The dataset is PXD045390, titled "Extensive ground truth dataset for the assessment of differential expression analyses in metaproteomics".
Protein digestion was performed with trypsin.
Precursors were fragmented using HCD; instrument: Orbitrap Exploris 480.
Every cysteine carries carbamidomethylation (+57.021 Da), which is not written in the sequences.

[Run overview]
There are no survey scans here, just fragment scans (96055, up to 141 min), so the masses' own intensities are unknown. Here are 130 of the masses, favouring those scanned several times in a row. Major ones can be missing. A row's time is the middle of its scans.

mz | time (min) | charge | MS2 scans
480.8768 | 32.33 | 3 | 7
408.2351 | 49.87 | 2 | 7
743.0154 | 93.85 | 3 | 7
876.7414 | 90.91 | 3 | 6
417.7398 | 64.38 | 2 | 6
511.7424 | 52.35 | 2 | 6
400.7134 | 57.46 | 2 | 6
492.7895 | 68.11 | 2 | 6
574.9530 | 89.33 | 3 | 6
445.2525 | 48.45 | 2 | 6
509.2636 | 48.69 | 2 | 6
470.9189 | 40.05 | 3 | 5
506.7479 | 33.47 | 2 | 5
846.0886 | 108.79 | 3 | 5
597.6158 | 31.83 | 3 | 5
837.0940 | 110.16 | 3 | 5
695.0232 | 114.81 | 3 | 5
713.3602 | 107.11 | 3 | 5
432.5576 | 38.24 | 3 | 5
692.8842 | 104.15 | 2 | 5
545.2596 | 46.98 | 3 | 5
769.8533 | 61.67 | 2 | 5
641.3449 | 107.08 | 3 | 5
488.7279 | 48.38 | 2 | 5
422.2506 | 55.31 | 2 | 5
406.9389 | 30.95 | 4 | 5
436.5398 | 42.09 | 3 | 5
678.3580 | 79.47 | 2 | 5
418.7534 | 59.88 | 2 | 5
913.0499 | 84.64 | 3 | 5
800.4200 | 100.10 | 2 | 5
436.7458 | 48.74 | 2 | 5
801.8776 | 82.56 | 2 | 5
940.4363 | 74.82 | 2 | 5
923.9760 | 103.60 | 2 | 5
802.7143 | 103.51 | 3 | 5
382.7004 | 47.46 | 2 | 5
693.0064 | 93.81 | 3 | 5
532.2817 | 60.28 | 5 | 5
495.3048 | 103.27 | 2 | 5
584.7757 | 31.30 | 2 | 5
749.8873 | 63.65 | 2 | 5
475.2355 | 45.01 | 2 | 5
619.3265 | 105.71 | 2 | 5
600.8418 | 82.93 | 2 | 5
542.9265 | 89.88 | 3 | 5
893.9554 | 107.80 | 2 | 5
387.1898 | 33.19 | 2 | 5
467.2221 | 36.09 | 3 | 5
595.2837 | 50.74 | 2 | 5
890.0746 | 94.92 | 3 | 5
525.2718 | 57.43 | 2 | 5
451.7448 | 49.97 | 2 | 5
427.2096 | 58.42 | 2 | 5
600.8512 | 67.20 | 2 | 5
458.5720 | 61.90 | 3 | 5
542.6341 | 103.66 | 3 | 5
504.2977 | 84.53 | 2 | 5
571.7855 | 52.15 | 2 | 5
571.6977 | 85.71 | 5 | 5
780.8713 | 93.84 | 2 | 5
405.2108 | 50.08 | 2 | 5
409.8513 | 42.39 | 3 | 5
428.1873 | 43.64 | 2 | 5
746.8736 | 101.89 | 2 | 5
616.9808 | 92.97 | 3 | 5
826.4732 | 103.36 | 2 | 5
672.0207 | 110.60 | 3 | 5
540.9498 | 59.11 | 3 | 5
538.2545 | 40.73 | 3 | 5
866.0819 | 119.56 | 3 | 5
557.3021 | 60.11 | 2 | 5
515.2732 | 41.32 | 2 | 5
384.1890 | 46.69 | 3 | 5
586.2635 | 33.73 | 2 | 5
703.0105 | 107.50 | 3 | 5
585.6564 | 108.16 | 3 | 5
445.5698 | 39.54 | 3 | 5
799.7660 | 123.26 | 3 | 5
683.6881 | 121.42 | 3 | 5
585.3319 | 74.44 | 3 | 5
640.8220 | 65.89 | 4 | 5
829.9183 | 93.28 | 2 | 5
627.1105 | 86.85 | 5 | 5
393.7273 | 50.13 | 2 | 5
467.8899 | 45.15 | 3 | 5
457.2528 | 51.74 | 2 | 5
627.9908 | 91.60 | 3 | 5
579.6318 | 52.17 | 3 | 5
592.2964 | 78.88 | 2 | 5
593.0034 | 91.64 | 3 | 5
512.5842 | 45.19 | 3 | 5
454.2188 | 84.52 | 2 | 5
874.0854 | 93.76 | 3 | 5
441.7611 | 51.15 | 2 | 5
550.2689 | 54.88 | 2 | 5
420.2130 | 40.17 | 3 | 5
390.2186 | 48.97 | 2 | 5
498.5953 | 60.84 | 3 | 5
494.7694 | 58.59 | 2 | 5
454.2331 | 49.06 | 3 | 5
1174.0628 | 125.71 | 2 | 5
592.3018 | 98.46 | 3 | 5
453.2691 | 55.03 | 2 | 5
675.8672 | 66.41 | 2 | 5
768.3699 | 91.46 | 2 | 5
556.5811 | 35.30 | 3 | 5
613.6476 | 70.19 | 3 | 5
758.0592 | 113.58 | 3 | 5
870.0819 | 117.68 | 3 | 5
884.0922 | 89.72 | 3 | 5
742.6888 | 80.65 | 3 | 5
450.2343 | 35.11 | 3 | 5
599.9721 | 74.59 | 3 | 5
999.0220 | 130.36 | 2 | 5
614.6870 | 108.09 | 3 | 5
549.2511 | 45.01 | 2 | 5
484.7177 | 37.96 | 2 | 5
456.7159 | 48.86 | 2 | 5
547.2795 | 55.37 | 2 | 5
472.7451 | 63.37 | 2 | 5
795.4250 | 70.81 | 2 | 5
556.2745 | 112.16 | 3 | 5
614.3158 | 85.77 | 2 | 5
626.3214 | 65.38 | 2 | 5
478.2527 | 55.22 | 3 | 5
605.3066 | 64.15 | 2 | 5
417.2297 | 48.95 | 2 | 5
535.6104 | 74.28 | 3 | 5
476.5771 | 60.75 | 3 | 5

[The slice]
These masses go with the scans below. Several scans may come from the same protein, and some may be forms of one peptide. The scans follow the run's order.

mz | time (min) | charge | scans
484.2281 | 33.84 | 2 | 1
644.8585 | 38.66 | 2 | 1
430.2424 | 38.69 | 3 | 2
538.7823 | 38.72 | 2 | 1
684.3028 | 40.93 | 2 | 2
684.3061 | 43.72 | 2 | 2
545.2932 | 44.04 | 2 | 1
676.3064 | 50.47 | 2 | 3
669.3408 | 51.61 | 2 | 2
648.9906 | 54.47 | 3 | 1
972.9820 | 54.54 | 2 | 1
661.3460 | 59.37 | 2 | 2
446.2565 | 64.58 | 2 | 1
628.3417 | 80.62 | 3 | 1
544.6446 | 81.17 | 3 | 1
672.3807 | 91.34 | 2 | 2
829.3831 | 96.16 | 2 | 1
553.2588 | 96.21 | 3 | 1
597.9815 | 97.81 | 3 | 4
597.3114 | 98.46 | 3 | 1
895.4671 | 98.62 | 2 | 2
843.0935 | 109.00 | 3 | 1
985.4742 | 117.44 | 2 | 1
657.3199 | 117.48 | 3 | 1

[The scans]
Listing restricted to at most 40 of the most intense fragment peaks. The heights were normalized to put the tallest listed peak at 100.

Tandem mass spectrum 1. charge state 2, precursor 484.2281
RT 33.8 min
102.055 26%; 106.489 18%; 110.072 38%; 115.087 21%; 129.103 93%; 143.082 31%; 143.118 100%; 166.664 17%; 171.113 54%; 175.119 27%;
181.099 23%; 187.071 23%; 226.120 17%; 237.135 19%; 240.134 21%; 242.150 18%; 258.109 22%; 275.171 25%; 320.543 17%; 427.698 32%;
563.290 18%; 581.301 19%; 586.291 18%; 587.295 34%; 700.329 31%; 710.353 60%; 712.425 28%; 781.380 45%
Ions assigned: a1 at 102.055, y1 at 175.119, b2 at 187.071, b3 at 258.109, y4-18 at 563.290, y4 at 581.301, y5 at 710.353, y6 at 781.380
Proposed sequence: EGAEKDYR
Assignment confidence: 0.65
Source protein: Mannonate dehydratase (uxuA_1, A0A174P7F0, Bacteroides thetaiotaomicron), if the peptide is right

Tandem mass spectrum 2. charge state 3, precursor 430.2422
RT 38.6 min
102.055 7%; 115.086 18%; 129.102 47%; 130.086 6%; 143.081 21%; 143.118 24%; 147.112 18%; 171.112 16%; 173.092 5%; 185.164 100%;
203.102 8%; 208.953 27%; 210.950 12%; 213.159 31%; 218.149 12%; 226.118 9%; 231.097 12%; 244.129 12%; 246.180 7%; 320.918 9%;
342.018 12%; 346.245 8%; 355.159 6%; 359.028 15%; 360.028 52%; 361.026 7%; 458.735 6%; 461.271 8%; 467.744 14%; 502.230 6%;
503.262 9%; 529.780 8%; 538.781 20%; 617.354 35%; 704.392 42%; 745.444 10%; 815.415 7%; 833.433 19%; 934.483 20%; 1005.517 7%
Ions assigned: immonium E at 102.055, int AA-28 at 115.086, y1-18 at 129.102, y1-17 at 130.086, int AA at 143.081, int VA-28 at 143.118, y1 at 147.112, int VA at 171.112, int AT at 173.092, a2 at 185.164, int TE-28 at 203.102, b2 at 213.159, y2 at 218.149, int TE at 231.097, int DK at 244.129, y3 at 346.245, y9-18^2 at 458.735, y4 at 461.271, y9^2 at 467.744, y10^2 at 503.262, y11-18^2 at 529.780, y11^2 at 538.781, y6 at 617.354, y7 at 704.392, y8 at 833.433, y9 at 934.483, y10 at 1005.517
Proposed sequence: LVAATESGVDKAK
Assignment confidence: 0.99
Source protein: Flagellin (flaB, Q1MLE0, Rhizobium johnstonii)

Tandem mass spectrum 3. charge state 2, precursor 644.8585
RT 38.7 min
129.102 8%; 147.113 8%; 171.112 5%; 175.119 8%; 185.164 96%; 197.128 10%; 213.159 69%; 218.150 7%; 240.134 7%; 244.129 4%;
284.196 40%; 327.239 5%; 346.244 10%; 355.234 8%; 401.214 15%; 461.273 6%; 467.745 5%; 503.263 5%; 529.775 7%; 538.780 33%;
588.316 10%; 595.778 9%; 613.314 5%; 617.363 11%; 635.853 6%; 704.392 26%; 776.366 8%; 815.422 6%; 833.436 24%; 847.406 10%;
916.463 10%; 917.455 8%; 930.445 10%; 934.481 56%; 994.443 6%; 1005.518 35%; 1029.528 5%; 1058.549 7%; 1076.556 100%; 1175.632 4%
Same neutral mass as scan 2, at another charge and at about the same time. Shared peaks include scan 2's y6, y7, y8, y9, y9^2, y10, y10^2 and y11^2.
Ions assigned: y1-18 at 129.102, y1 at 147.113, int VA at 171.112, a2 at 185.164, b2 at 213.159, y2 at 218.150, int DK at 244.129, b3 at 284.196, a4 at 327.239, y3 at 346.244, b4 at 355.234, y4 at 461.273, y9^2 at 467.745, y10^2 at 503.263, y11-18^2 at 529.775, y11^2 at 538.780, y12^2 at 588.316, y6 at 617.363, precursor-18^2 at 635.853, y7 at 704.392, y8-18 at 815.422, y8 at 833.436, y9-18 at 916.463, y9-17 at 917.455, y9 at 934.481, y10 at 1005.518, y11-18 at 1058.549, y11 at 1076.556, y12 at 1175.632
Proposed sequence: LVAATESGVDKAK
Assignment confidence: 0.99
Source protein: Flagellin (flaB, Q1MLE0, Rhizobium johnstonii)

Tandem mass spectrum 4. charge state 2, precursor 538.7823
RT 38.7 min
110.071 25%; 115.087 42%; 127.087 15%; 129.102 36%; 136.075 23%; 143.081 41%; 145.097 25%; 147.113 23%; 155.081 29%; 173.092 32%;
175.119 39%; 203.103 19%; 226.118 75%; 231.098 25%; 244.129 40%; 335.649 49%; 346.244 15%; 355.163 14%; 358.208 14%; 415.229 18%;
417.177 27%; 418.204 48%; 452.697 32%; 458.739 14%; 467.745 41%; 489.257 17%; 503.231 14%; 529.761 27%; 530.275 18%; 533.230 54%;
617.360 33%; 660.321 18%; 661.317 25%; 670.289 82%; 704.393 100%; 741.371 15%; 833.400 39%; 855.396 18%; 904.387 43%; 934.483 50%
Compared with scan 3, the neutral mass is about 212.15 Da lighter. Recurring here: scan 3's y1, y3, y6, y7, y9 and y9^2. Shifted by that mass: that scan's b4 to 143.081 (b2 here).
Ions assigned: a2 at 115.087, y1-18 at 129.102, b2 at 143.081, y1 at 147.113, b3-18 at 226.118, b3 at 244.129, y3 at 346.244, b4-18 at 355.163, y9-18^2 at 458.739, y9^2 at 467.745, y6 at 617.360, y7 at 704.393, y9 at 934.483
Proposed sequence: AATESGVDKAK
Assignment confidence: 0.99
Source protein: Flagellin (flaB, Q1MLE0, Rhizobium johnstonii)

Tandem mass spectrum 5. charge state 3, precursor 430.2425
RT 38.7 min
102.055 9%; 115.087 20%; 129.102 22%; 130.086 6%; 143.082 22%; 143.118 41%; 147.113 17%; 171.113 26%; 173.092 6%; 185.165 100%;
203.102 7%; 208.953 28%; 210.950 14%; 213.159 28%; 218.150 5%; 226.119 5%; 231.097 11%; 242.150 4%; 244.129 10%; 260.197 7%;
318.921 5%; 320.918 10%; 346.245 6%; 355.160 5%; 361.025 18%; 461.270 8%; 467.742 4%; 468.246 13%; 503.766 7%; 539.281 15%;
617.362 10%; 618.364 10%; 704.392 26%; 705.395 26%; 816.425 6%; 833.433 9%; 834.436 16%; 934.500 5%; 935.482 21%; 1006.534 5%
The same precursor as scan 2 and at about the same time. The peaks in common include that scan's y1, y2, y3, y4, y6, y7, y8 and y9^2.
Ions assigned: immonium E at 102.055, y1-18 at 129.102, y1-17 at 130.086, y1 at 147.113, a2 at 185.165, b2 at 213.159, y2 at 218.150, int AAT-18 at 226.119, int VAA at 242.150, int AAT at 244.129, y3 at 346.245, y4 at 461.270, y9^2 at 467.742, y6 at 617.362, y7 at 704.392, y8 at 833.433
Proposed sequence: LVAATESGVDKAK
Assignment confidence: 0.99
Source protein: Flagellin (flaB, Q1MLE0, Rhizobium johnstonii)

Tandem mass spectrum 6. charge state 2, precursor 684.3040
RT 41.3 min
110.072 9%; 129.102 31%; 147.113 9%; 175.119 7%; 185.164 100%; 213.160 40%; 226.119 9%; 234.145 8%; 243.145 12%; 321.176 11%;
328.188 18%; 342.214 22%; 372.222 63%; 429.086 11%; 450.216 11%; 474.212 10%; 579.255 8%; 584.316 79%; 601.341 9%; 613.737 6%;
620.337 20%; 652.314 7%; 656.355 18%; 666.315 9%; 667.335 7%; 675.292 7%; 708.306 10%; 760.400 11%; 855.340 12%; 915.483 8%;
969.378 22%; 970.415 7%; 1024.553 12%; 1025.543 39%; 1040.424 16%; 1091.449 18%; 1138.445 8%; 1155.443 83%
Ions assigned: y1-18 at 129.102, y1 at 147.113, a2 at 185.164, b2 at 213.160, y2 at 234.145, y3 at 321.176, b3 at 328.188, y4 at 450.216, y5 at 579.255, precursor-18^2 at 675.292, y6 at 708.306, y7 at 855.340, y8 at 969.378, y9 at 1040.424, y10-64 at 1091.449, y10 at 1155.443
Proposed sequence: LVDANM[Oxidation]EEESSK
Assignment confidence: 0.99
Source protein: Flagellin (flaB, Q1MLE0, Rhizobium johnstonii)

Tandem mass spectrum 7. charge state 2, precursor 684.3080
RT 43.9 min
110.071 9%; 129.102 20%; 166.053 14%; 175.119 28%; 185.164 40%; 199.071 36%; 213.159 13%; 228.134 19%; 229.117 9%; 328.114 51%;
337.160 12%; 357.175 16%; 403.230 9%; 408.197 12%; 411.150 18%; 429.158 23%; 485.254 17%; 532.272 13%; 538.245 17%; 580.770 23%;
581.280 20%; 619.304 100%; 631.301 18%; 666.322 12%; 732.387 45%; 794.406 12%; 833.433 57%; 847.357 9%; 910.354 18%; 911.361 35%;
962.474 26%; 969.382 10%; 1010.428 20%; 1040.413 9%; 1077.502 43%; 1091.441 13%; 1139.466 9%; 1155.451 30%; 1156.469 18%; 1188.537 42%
The same precursor as scan 6, but 3 min later. Recurring here: scan 6's b2, y8, y9 and y10.
Ions assigned: y1-18 at 129.102, a2 at 185.164, b2 at 213.159, y8 at 969.382, y9 at 1040.413, y10-64 at 1091.441, y10 at 1155.451
Proposed sequence: LVDANM[Oxidation]EEESSK
Assignment confidence: 0.90
Source protein: Flagellin (flaB, Q1MLE0, Rhizobium johnstonii)

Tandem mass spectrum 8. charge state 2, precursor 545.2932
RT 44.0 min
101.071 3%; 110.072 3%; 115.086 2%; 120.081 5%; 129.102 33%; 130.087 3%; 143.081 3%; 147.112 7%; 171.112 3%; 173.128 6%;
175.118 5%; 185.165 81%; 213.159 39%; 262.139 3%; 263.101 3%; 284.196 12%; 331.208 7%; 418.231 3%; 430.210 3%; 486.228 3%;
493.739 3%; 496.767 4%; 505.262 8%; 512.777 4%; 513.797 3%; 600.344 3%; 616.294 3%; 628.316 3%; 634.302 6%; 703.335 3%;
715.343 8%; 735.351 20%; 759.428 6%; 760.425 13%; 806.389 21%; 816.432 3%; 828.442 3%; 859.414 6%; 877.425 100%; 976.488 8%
Against scan 3, this peptide measures about 199.13 Da lighter. Recurring here: scan 3's b2, b3 and y1. Moved by the same mass: that scan's y4 to 262.139 (y2 here), y6 to 418.231 (y4 here), y7 to 505.262 (y5 here), y8 to 634.302 (y6 here), y9 to 735.351 (y7 here).
Ions assigned: int AA-28 at 115.086, y1-18 at 129.102, y1-17 at 130.087, int AA at 143.081, y1 at 147.112, int VA at 171.112, a2 at 185.165, b2 at 213.159, y2 at 262.139, b3 at 284.196, y4 at 418.231, y9-18^2 at 430.210, y5 at 505.262, y6-18 at 616.294, y6 at 634.302, y7 at 735.351, y8 at 806.389, b9 at 828.442, y9-18 at 859.414, y9 at 877.425, y10 at 976.488
Proposed sequence: LVAATESGVDK
Assignment confidence: 0.99
Source protein: Flagellin (flaB, Q1MLE0, Rhizobium johnstonii)

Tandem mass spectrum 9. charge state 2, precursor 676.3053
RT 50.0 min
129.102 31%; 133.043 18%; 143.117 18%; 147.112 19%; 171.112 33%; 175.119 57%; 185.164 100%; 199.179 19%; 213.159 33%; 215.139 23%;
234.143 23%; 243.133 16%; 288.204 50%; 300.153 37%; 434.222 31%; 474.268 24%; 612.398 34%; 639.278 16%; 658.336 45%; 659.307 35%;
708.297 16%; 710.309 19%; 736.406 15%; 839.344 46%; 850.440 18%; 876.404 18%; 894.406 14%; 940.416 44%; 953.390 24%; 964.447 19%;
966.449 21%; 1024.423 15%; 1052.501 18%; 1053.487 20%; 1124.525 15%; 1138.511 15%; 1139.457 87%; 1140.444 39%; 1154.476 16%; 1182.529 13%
Against scan 6, the neutral mass is about 16.00 Da lighter. Shared peaks include scan 6's b2, y1, y2 and y6. Moved by the same mass: scan 6's y7 to 839.344, y8 to 953.390, y9 to 1024.423, y10 to 1139.457.
Ions assigned: y1-18 at 129.102, y1 at 147.112, a2 at 185.164, b2 at 213.159, y2 at 234.143, y6 at 708.297, y7 at 839.344, y8 at 953.390, y9 at 1024.423, y10 at 1139.457
Proposed sequence: LVDANMEEESSK
Assignment confidence: 0.99
Source protein: Flagellin (flaB, Q1MLE0, Rhizobium johnstonii)

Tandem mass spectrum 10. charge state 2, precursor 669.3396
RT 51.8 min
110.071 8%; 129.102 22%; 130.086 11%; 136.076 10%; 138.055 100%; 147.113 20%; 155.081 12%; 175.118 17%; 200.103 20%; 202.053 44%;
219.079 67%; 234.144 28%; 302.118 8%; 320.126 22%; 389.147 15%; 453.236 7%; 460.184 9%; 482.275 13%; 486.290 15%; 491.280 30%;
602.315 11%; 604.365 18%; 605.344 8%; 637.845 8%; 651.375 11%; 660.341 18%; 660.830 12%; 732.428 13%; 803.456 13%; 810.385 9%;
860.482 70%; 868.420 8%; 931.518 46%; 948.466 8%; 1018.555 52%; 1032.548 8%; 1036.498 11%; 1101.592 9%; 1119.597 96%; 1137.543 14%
Ions assigned: y1-18 at 129.102, y1-17 at 130.086, y1 at 147.113, int AQ at 200.103, b2 at 219.079, y2 at 234.144, b3-18 at 302.118, b3 at 320.126, b4-18 at 389.147, b5-18 at 460.184, y5 at 491.280, y6 at 604.365, precursor-17^2 at 660.830, y7 at 732.428, y8 at 803.456, y9 at 860.482, y10 at 931.518, y11 at 1018.555, y12-18 at 1101.592, y12 at 1119.597
Proposed sequence: SMTSAGAQLGSISK
Assignment confidence: 0.60
Close rivals: AM[Oxidation]TSAGAQLGSISK - 0.30
The fragments do not clearly separate these candidates.

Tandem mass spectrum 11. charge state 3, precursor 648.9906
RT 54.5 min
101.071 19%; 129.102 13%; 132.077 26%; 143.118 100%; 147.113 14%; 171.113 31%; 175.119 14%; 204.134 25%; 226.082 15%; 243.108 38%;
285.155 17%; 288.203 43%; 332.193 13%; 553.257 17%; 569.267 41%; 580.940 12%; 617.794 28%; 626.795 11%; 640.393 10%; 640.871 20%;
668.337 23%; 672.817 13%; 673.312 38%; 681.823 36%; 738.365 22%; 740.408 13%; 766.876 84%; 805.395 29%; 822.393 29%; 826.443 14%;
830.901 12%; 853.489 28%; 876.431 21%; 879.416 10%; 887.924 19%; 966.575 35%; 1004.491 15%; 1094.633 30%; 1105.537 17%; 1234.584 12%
Ions assigned: immonium Q at 101.071, a2 at 143.118, b2 at 171.113, y1 at 175.119, int NQ at 243.108, b3 at 285.155, y5 at 569.267, y11^2 at 617.794, y6 at 668.337, y12-18^2 at 672.817, y12-17^2 at 673.312, y12^2 at 681.823, y13^2 at 738.365, y14^2 at 766.876, y7 at 805.395, y15-17^2 at 822.393, y15^2 at 830.901, y8 at 876.431, y16-17^2 at 879.416, y16^2 at 887.924, y9 at 1004.491, y10 at 1105.537, y11 at 1234.584
Proposed sequence: GINQGLQETQAHVSSGYR
Assignment confidence: 0.99
Source protein: Flagellin (flaB, Q1MLE0, Rhizobium johnstonii)
Likely interfering peptide: RPGVSTAALLQGK (2+, m/z 649.39): y1 at 147.113, y2 at 204.134, y3 at 332.193, b8 at 740.408, b9 at 853.489, b10 at 966.575, b11 at 1094.633

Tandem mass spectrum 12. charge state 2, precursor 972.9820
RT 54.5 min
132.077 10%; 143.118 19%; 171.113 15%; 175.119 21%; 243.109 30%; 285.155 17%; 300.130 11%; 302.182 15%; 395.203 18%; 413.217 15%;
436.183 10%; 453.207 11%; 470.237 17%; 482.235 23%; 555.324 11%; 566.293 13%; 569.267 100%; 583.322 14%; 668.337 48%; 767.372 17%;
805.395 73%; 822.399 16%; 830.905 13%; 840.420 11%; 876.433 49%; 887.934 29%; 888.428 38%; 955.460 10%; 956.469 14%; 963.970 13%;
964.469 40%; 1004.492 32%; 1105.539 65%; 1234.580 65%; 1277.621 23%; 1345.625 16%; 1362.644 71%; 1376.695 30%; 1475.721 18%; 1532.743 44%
The same neutral mass as scan 11, in a different charge state and at about the same time. Shared peaks include that scan's y6, y7, y8, y9, y10, y11, y15^2 and y16^2.
Ions assigned: a2 at 143.118, b2 at 171.113, y1 at 175.119, int NQ at 243.109, b3 at 285.155, int NQG at 300.130, y3 at 395.203, b4 at 413.217, b5-17 at 453.207, b5 at 470.237, y4 at 482.235, a6 at 555.324, b6-17 at 566.293, y5 at 569.267, b6 at 583.322, y6 at 668.337, b15-17^2 at 767.372, y7 at 805.395, y15^2 at 830.905, b8 at 840.420, y8 at 876.433, y16^2 at 887.934, y16^2 13C at 888.428, precursor-18^2 at 963.970, precursor-17^2 at 964.469, y9 at 1004.492, y10 at 1105.539, y11 at 1234.580, b12 at 1277.621, y12-17 at 1345.625, y12 at 1362.644, b13 at 1376.695, y13 at 1475.721, y14 at 1532.743
Proposed sequence: GINQGLQETQAHVSSGYR
Assignment confidence: 0.99
Source protein: Flagellin (flaB, Q1MLE0, Rhizobium johnstonii)

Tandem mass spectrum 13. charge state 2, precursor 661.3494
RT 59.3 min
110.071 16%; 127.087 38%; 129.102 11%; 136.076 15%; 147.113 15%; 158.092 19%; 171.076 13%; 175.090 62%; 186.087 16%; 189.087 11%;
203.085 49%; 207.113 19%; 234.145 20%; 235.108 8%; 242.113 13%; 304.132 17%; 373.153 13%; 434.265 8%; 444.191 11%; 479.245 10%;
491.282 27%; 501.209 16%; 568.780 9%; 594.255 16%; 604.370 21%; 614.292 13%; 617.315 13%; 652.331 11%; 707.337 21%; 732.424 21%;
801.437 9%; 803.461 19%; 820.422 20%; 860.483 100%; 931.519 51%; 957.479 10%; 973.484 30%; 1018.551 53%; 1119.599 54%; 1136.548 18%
Ions assigned: y1-18 at 129.102, y1 at 147.113, int TS-18 at 171.076, a2 at 175.090, int TS at 189.087, b2 at 203.085, y2 at 234.145, b3 at 304.132, b4-18 at 373.153, y4 at 434.265, b5-18 at 444.191, y5 at 491.282, b6-18 at 501.209, y6 at 604.370, y13-17^2 at 617.315, precursor-18^2 at 652.331, y7 at 732.424, y8 at 803.461, y9 at 860.483, y10 at 931.519, y11 at 1018.551, y12 at 1119.599
Proposed sequence: AMTSAGAQLGSISK
Assignment confidence: 0.90
Source protein: Flagellin (flaB, Q1MLE0, Rhizobium johnstonii)
Likely interfering peptide: SFEHLITACDK (2+, m/z 660.82): b2 at 235.108, y5 at 594.255, b5 at 614.292, y6 at 707.337, y7 at 820.422, y8 at 957.479

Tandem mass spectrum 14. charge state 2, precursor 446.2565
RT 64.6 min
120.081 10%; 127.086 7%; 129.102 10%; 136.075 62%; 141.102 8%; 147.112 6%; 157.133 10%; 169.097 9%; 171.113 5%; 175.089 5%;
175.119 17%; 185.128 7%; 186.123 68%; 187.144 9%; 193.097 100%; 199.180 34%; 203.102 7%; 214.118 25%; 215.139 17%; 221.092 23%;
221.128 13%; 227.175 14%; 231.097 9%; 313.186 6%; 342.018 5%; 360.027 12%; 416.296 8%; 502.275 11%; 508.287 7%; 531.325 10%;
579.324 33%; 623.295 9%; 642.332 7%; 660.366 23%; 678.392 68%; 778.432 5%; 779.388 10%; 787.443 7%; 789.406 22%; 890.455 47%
Ions assigned: immonium F at 120.081, y1 at 175.119, a2 at 186.123, b2 at 214.118, b3 at 313.186, y4 at 508.287, y5 at 579.324, y6 at 678.392
Proposed sequence: NVVASFVR
Assignment confidence: 0.70
Source protein: Flagellin (flaB, Q1MLE0, Rhizobium johnstonii), if the peptide is right
Likely interfering peptide: GYLLTEEDKLR (3+, m/z 446.24): b2 at 221.092, y3 at 416.296, y4 at 531.325, y5 at 660.366, y6 at 789.406, y7 at 890.455

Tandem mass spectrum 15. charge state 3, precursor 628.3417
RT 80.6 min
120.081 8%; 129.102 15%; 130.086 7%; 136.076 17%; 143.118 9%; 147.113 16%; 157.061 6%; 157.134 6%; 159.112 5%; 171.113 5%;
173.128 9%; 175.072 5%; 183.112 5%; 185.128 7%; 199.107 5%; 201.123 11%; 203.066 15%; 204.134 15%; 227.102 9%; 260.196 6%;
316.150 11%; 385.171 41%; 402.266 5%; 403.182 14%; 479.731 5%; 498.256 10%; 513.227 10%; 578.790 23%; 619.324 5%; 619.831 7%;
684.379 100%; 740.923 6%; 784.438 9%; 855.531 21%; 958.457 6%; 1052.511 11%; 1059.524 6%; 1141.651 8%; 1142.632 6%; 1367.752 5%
Ions assigned: y1-18 at 129.102, y1-17 at 130.086, y1 at 147.113, int AL-28 at 157.134, int IS-28 at 173.128, a2 at 175.072, int IS-18 at 183.112, int AL at 185.128, int PE-28 at 199.107, int IS at 201.123, b2 at 203.066, int PE at 227.102, y2 at 260.196, b3 at 316.150, b4-18 at 385.171, y4 at 402.266, b4 at 403.182, b5-18 at 498.256, int PETGQ at 513.227, y13^2 at 684.379, y14^2 at 740.923, y15^2 at 784.438, y8 at 855.531, y11 at 1141.651, y13 at 1367.752
Proposed sequence: SDISIPETGQPLKDAALK
Assignment confidence: 0.99
Source protein: Periplasmic solute-binding component of ABC transporter (pRL90237, Q1M971, Rhizobium johnstonii)

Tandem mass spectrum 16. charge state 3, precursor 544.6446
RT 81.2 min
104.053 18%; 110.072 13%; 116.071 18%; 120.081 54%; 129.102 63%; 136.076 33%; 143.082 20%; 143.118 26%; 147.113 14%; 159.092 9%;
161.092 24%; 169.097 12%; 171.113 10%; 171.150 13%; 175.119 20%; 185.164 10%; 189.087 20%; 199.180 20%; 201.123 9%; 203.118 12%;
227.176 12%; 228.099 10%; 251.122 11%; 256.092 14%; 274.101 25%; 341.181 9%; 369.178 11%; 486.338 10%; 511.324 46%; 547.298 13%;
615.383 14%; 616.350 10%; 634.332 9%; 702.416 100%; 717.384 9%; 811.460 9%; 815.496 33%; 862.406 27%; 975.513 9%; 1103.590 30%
Ions assigned: immonium F at 120.081, y1-18 at 129.102, immonium Y at 136.076, y1 at 147.113, a2 at 161.092, b2 at 189.087, y5 at 511.324, y11^2 at 616.350, b8 at 811.460, y10 at 1103.590
Proposed sequence: STVIKPANYFPGPLK
Assignment confidence: 0.90
Source protein: Periplasmic solute-binding component of ABC transporter (pRL90237, Q1M971, Rhizobium johnstonii)
Likely interfering peptide: DGTISEVLVR (2+, m/z 544.80): y1 at 175.119, b3 at 274.101, y4 at 486.338, y5 at 615.383, y6 at 702.416, y7 at 815.496

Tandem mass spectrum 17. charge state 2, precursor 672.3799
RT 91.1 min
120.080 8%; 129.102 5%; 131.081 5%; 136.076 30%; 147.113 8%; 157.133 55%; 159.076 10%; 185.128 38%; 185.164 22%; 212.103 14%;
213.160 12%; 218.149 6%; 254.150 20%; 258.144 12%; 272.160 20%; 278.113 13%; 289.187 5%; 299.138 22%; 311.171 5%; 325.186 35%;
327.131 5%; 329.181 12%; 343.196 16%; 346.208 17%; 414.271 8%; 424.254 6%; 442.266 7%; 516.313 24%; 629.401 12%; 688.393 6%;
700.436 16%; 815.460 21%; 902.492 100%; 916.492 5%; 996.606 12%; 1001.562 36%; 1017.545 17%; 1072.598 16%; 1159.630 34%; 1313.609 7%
Ions assigned: y1-18 at 129.102, int SA-28 at 131.081, y1 at 147.113, a2 at 157.133, int SA at 159.076, b2 at 185.128, y2 at 218.149, b3-18 at 254.150, int SAV at 258.144, b3 at 272.160, y3 at 289.187, b4-18 at 325.186, y4-17 at 329.181, b4 at 343.196, y4 at 346.208, a5 at 414.271, b5-18 at 424.254, b5 at 442.266, y6 at 516.313, y7 at 629.401, y8 at 700.436, y9 at 815.460, y10 at 902.492, y11 at 1001.562, y12 at 1072.598, y13 at 1159.630
Proposed sequence: ALSAVSDALGLGAAK
Assignment confidence: 0.98
Source protein: Flagellin (flaB, Q1MLE0, Rhizobium johnstonii)

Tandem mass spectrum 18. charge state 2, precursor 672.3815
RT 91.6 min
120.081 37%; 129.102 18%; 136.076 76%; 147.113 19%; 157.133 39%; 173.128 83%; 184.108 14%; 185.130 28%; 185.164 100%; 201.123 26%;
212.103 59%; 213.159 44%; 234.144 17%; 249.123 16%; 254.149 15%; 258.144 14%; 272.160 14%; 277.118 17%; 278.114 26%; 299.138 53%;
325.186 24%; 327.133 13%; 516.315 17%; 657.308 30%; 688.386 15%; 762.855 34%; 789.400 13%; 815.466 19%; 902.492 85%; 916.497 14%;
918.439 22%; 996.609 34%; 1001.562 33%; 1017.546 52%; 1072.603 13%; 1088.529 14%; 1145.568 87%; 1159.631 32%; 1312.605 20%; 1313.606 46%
The same precursor as scan 17 and at about the same time. Shared peaks include scan 17's b3, y1, y6, y9, y10, y11, y12 and y13.
Ions assigned: y1-18 at 129.102, y1 at 147.113, a2 at 157.133, b2 at 185.130, y2-17 at 201.123, b3-18 at 254.149, b3 at 272.160, b4-18 at 325.186, y6 at 516.315, y9 at 815.466, y10 at 902.492, y11 at 1001.562, y12 at 1072.603, y13 at 1159.631
Proposed sequence: ALSAVSDALGLGAAK
Assignment confidence: 0.98
Source protein: Flagellin (flaB, Q1MLE0, Rhizobium johnstonii)
Likely interfering peptide: TVGGLEDLDDAIK (2+, m/z 673.35): b3 at 258.144, y7 at 789.400, y8 at 918.439, y11 at 1145.568

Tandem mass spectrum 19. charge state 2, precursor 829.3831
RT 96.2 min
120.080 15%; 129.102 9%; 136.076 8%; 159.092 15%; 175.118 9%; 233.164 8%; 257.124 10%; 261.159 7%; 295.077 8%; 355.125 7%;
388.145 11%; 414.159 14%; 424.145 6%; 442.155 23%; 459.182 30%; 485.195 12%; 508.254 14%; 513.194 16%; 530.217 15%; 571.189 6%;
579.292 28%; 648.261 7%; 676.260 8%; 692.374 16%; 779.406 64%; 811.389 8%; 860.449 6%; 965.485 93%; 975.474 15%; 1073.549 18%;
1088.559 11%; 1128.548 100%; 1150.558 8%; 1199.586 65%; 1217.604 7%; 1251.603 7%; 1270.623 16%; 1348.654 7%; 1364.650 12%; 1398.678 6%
Ions assigned: immonium Y at 136.076, immonium W at 159.092, y1 at 175.118, int NAA at 257.124, b4 at 388.145, b5-17 at 442.155, b5 at 459.182, y4 at 508.254, b6-17 at 513.194, b6 at 530.217, y5 at 579.292, b7-17 at 676.260, y6 at 692.374, y7 at 779.406, y8 at 965.485, y9 at 1128.548, y10 at 1199.586, y11 at 1270.623
Proposed sequence: ASDNAAYWSIATTMR
Assignment confidence: 0.99
Source protein: Flagellin (flaB, Q1MLE0, Rhizobium johnstonii)

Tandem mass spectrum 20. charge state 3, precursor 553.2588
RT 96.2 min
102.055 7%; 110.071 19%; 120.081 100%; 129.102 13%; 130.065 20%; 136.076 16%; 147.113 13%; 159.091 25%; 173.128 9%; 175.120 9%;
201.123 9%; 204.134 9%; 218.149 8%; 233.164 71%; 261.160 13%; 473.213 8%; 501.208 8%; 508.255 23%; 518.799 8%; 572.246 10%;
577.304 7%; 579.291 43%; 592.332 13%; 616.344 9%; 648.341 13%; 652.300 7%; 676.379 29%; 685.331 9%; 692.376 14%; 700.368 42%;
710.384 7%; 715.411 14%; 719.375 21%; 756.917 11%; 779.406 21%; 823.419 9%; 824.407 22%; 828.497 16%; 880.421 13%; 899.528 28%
The same neutral mass as scan 19, in a different charge state and at about the same time. Shared peaks include that scan's y1, y4, y5, y6 and y7.
Ions assigned: immonium Y at 136.076, immonium W at 159.091, y1 at 175.120, y4 at 508.255, y5 at 579.291, y6 at 692.376, y7 at 779.406
Proposed sequence: ASDNAAYWSIATTMR
Assignment confidence: 0.90
Source protein: Flagellin (flaB, Q1MLE0, Rhizobium johnstonii)
Likely interfering peptide: LSNMHGLAIAAEMLGK (3+, m/z 552.62): y1 at 147.113, b2 at 201.123, y2 at 204.134, y5 at 577.304, y6 at 648.341, y7 at 719.375, b8 at 824.407

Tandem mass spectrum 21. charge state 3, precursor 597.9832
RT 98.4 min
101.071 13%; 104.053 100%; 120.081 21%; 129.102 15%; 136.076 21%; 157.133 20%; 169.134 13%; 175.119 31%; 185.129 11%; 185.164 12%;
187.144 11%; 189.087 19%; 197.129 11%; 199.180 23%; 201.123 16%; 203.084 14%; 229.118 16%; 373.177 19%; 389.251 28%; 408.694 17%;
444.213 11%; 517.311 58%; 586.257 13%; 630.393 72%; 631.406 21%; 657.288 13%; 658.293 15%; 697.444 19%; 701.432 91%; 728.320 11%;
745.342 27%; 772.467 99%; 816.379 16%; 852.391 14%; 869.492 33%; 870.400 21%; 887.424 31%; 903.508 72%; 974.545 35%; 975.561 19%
Ions assigned: immonium Q at 101.071, immonium M at 104.053, int AL-28 at 157.133, y1 at 175.119, int AL at 185.129, b2 at 189.087, int SI at 201.123, int AM at 203.084, y3 at 389.251, y4 at 517.311, y5 at 630.393, y6 at 701.432, b7-17 at 728.320, b7 at 745.342, y7 at 772.467, b8 at 816.379, b9-17 at 870.400, b9 at 887.424, y8 at 903.508, y9 at 974.545
Proposed sequence: TSINTNNAAMAALQTLR via the M+2 peak
Assignment confidence: 0.99
Source protein: Flagellin (flaB, Q1MLE0, Rhizobium johnstonii)

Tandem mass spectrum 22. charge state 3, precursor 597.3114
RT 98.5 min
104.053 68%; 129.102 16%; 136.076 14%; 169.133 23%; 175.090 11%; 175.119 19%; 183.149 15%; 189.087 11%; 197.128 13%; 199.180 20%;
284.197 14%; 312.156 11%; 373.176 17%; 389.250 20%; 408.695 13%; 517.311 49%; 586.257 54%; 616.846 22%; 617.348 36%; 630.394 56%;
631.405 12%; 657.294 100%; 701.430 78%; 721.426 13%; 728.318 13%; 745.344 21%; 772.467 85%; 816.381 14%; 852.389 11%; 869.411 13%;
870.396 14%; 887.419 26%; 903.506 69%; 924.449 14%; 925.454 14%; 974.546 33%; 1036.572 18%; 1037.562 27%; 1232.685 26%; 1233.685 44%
Ions assigned: immonium M at 104.053, y1 at 175.119, b2 at 189.087, y3 at 389.250, y4 at 517.311, y5 at 630.394, y6 at 701.430, b7-17 at 728.318, b7 at 745.344, y7 at 772.467, b8 at 816.381, b9-18 at 869.411, b9-17 at 870.396, b9 at 887.419, y8 at 903.506, y9 at 974.546
Proposed sequence: TSINTNNAAMAALQTLR
Assignment confidence: 0.99
Source protein: Flagellin (flaB, Q1MLE0, Rhizobium johnstonii)
Likely interfering peptide: NRAEDAPIGLIPVDSLYSPVKK (4+, m/z 596.33): b5 at 586.257, b6 at 657.294, y6 at 721.426, b9 at 924.449, y9 at 1036.572, y11 at 1232.685

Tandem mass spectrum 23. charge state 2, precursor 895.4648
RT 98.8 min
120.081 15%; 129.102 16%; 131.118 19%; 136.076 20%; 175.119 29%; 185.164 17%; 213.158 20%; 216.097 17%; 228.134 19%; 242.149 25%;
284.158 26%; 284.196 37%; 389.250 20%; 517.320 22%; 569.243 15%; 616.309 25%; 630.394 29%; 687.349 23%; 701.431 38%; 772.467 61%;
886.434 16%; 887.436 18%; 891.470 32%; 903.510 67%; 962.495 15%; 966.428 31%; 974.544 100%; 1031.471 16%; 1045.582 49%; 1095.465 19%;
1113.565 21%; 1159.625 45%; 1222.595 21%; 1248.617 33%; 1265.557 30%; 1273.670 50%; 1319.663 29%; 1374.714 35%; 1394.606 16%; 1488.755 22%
The same neutral mass as scan 22, in a different charge state and at about the same time. Shared peaks include that scan's y1, y3, y5, y6, y7, y8 and y9.
Ions assigned: y1 at 175.119, int NT at 216.097, int IN at 228.134, int LQ at 242.149, b3-18 at 284.158, y3 at 389.250, y5 at 630.394, y6 at 701.431, y7 at 772.467, y8 at 903.510, y9 at 974.544, y10 at 1045.582, y11 at 1159.625, y12 at 1273.670, y13 at 1374.714, y14 at 1488.755
Proposed sequence: TSINTNNAAMAALQTLR
Assignment confidence: 0.99
Source protein: Flagellin (flaB, Q1MLE0, Rhizobium johnstonii)

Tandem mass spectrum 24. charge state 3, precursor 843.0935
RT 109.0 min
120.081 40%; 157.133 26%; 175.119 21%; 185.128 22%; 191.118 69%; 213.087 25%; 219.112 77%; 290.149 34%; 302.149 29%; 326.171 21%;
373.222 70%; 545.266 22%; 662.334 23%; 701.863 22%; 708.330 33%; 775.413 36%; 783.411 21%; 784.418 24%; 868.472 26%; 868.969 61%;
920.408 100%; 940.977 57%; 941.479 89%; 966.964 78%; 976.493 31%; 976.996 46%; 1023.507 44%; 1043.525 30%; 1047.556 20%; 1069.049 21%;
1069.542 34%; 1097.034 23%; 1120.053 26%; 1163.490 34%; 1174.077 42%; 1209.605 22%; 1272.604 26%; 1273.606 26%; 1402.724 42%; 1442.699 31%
Ions assigned: immonium F at 120.081, y1 at 175.119, a2 at 191.118, b2 at 219.112, b3 at 290.149, int PDI at 326.171, y17^2 at 940.977, y17^2 13C at 941.479, y18^2 at 976.493, y18^2 13C at 976.996, y9 at 1043.525, y11 at 1272.604, y11 13C at 1273.606, y13 at 1442.699
Proposed sequence: AFATGQAPDIIAVDNPEHALFSSR
Assignment confidence: 0.90
Source protein: Periplasmic solute-binding component of ABC transporter (pRL90237, Q1M971, Rhizobium johnstonii)

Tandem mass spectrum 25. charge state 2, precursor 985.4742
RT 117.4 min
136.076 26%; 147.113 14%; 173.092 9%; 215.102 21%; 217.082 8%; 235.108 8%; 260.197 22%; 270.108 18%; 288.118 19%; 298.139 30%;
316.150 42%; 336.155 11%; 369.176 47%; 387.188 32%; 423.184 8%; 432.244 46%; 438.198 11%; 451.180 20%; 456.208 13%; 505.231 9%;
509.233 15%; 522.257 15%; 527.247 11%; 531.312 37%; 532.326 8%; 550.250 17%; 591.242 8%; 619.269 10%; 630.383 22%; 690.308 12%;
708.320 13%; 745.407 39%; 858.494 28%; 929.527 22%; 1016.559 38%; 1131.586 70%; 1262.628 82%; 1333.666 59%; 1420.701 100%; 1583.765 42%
Ions assigned: immonium Y at 136.076, y1 at 147.113, int TA at 173.092, b2 at 215.102, int DT at 217.082, int AY at 235.108, y2 at 260.197, int DTA-18 at 270.108, int DTA at 288.118, b3-18 at 298.139, b3 at 316.150, int TAY at 336.155, b4-18 at 369.176, b4 at 387.188, int TAYS at 423.184, y4 at 432.244, int DTAY at 451.180, a5 at 522.257, y5 at 531.312, b5 at 550.250, b6-18 at 619.269, y6 at 630.383, b7-18 at 690.308, b7 at 708.320, y7 at 745.407, y8 at 858.494, y9 at 929.527, y10 at 1016.559, y11 at 1131.586, y12 at 1262.628, y13 at 1333.666, y14 at 1420.701, y15 at 1583.765
Proposed sequence: VDTAYSAMDSAIDVVGDIK
Assignment confidence: 0.99
Source protein: Flagellin (flaB, Q1MLE0, Rhizobium johnstonii)

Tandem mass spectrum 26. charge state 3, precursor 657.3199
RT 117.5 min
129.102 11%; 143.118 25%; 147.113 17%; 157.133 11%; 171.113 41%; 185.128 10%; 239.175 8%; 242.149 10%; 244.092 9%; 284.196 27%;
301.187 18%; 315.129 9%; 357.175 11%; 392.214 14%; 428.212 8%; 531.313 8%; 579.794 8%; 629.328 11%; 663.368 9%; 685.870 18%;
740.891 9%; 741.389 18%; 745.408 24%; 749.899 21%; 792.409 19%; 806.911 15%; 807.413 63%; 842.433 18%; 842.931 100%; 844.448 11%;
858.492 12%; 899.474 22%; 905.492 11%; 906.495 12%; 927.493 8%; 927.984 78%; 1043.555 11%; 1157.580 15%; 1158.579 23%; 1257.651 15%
Same neutral mass as scan 25, at another charge and at about the same time. Recurring here: that scan's y1, y5, y7 and y8.
Ions assigned: y1-18 at 129.102, y1 at 147.113, y5 at 531.313, y7 at 745.408, y8 at 858.492
Proposed sequence: VDTAYSAMDSAIDVVGDIK
Assignment confidence: 0.60
Source protein: Flagellin (flaB, Q1MLE0, Rhizobium johnstonii), if the peptide is right
Likely interfering peptide: LGLADQLVDHIEATVSSAK (3+, m/z 656.35): b2 at 171.113, b3 at 284.196, y4 at 392.214, y7 at 663.368, y8 at 792.409, y9 at 905.492, y11 at 1157.580

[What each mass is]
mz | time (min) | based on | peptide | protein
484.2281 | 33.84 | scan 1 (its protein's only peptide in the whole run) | EGAEKDYR (uncertain) | Mannonate dehydratase (A0A174P7F0), if the peptide is right (rests on one peptide)
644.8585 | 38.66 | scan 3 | LVAATESGVDKAK | flaB
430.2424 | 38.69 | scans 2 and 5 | LVAATESGVDKAK | flaB
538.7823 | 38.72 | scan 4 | AATESGVDKAK | flaB
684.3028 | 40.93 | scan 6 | LVDANM[Oxidation]EEESSK | flaB
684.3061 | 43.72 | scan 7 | LVDANM[Oxidation]EEESSK | flaB
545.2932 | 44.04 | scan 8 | LVAATESGVDK | flaB
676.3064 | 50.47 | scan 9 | LVDANMEEESSK | flaB
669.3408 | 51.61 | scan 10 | SMTSAGAQLGSISK (uncertain) | -
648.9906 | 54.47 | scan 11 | GINQGLQETQAHVSSGYR | flaB
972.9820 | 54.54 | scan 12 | GINQGLQETQAHVSSGYR | flaB
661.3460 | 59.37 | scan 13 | AMTSAGAQLGSISK | flaB
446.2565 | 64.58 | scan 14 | NVVASFVR (uncertain) | flaB, if the peptide is right
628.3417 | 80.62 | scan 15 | SDISIPETGQPLKDAALK | Periplasmic solute-binding component of ABC transporter (Q1M971)
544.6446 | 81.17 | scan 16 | STVIKPANYFPGPLK | Periplasmic solute-binding component of ABC transporter (Q1M971)
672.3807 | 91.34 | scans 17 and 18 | ALSAVSDALGLGAAK | flaB
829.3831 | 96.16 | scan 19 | ASDNAAYWSIATTMR | flaB
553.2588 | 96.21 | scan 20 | ASDNAAYWSIATTMR | flaB
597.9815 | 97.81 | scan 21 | TSINTNNAAMAALQTLR via the M+2 peak | flaB
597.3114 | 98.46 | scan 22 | TSINTNNAAMAALQTLR | flaB
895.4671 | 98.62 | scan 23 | TSINTNNAAMAALQTLR | flaB
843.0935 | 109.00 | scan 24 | AFATGQAPDIIAVDNPEHALFSSR | Periplasmic solute-binding component of ABC transporter (Q1M971)
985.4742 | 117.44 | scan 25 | VDTAYSAMDSAIDVVGDIK | flaB
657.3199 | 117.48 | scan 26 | VDTAYSAMDSAIDVVGDIK (uncertain) | flaB, if the peptide is right

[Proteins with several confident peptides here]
- Scans 2, 3, 4, 5, 6, 7, 8, 9, 11, 12, 13, 17, 18, 19, 20, 21, 22, 23 and 25: 10 peptides of Flagellin (flaB, Q1MLE0, Rhizobium johnstonii). These scans cover residues 2-36, 40-54, 59-92, 95-107, 224-237 and 260-271 of its 302 residues. Scans 14 and 26 may belong here too.
- Scans 15, 16 and 24: 3 peptides of Periplasmic solute-binding component of ABC transporter (pRL90237, Q1M971, Rhizobium johnstonii). These scans cover residues 76-99, 112-126 and 338-355 of its 410 residues.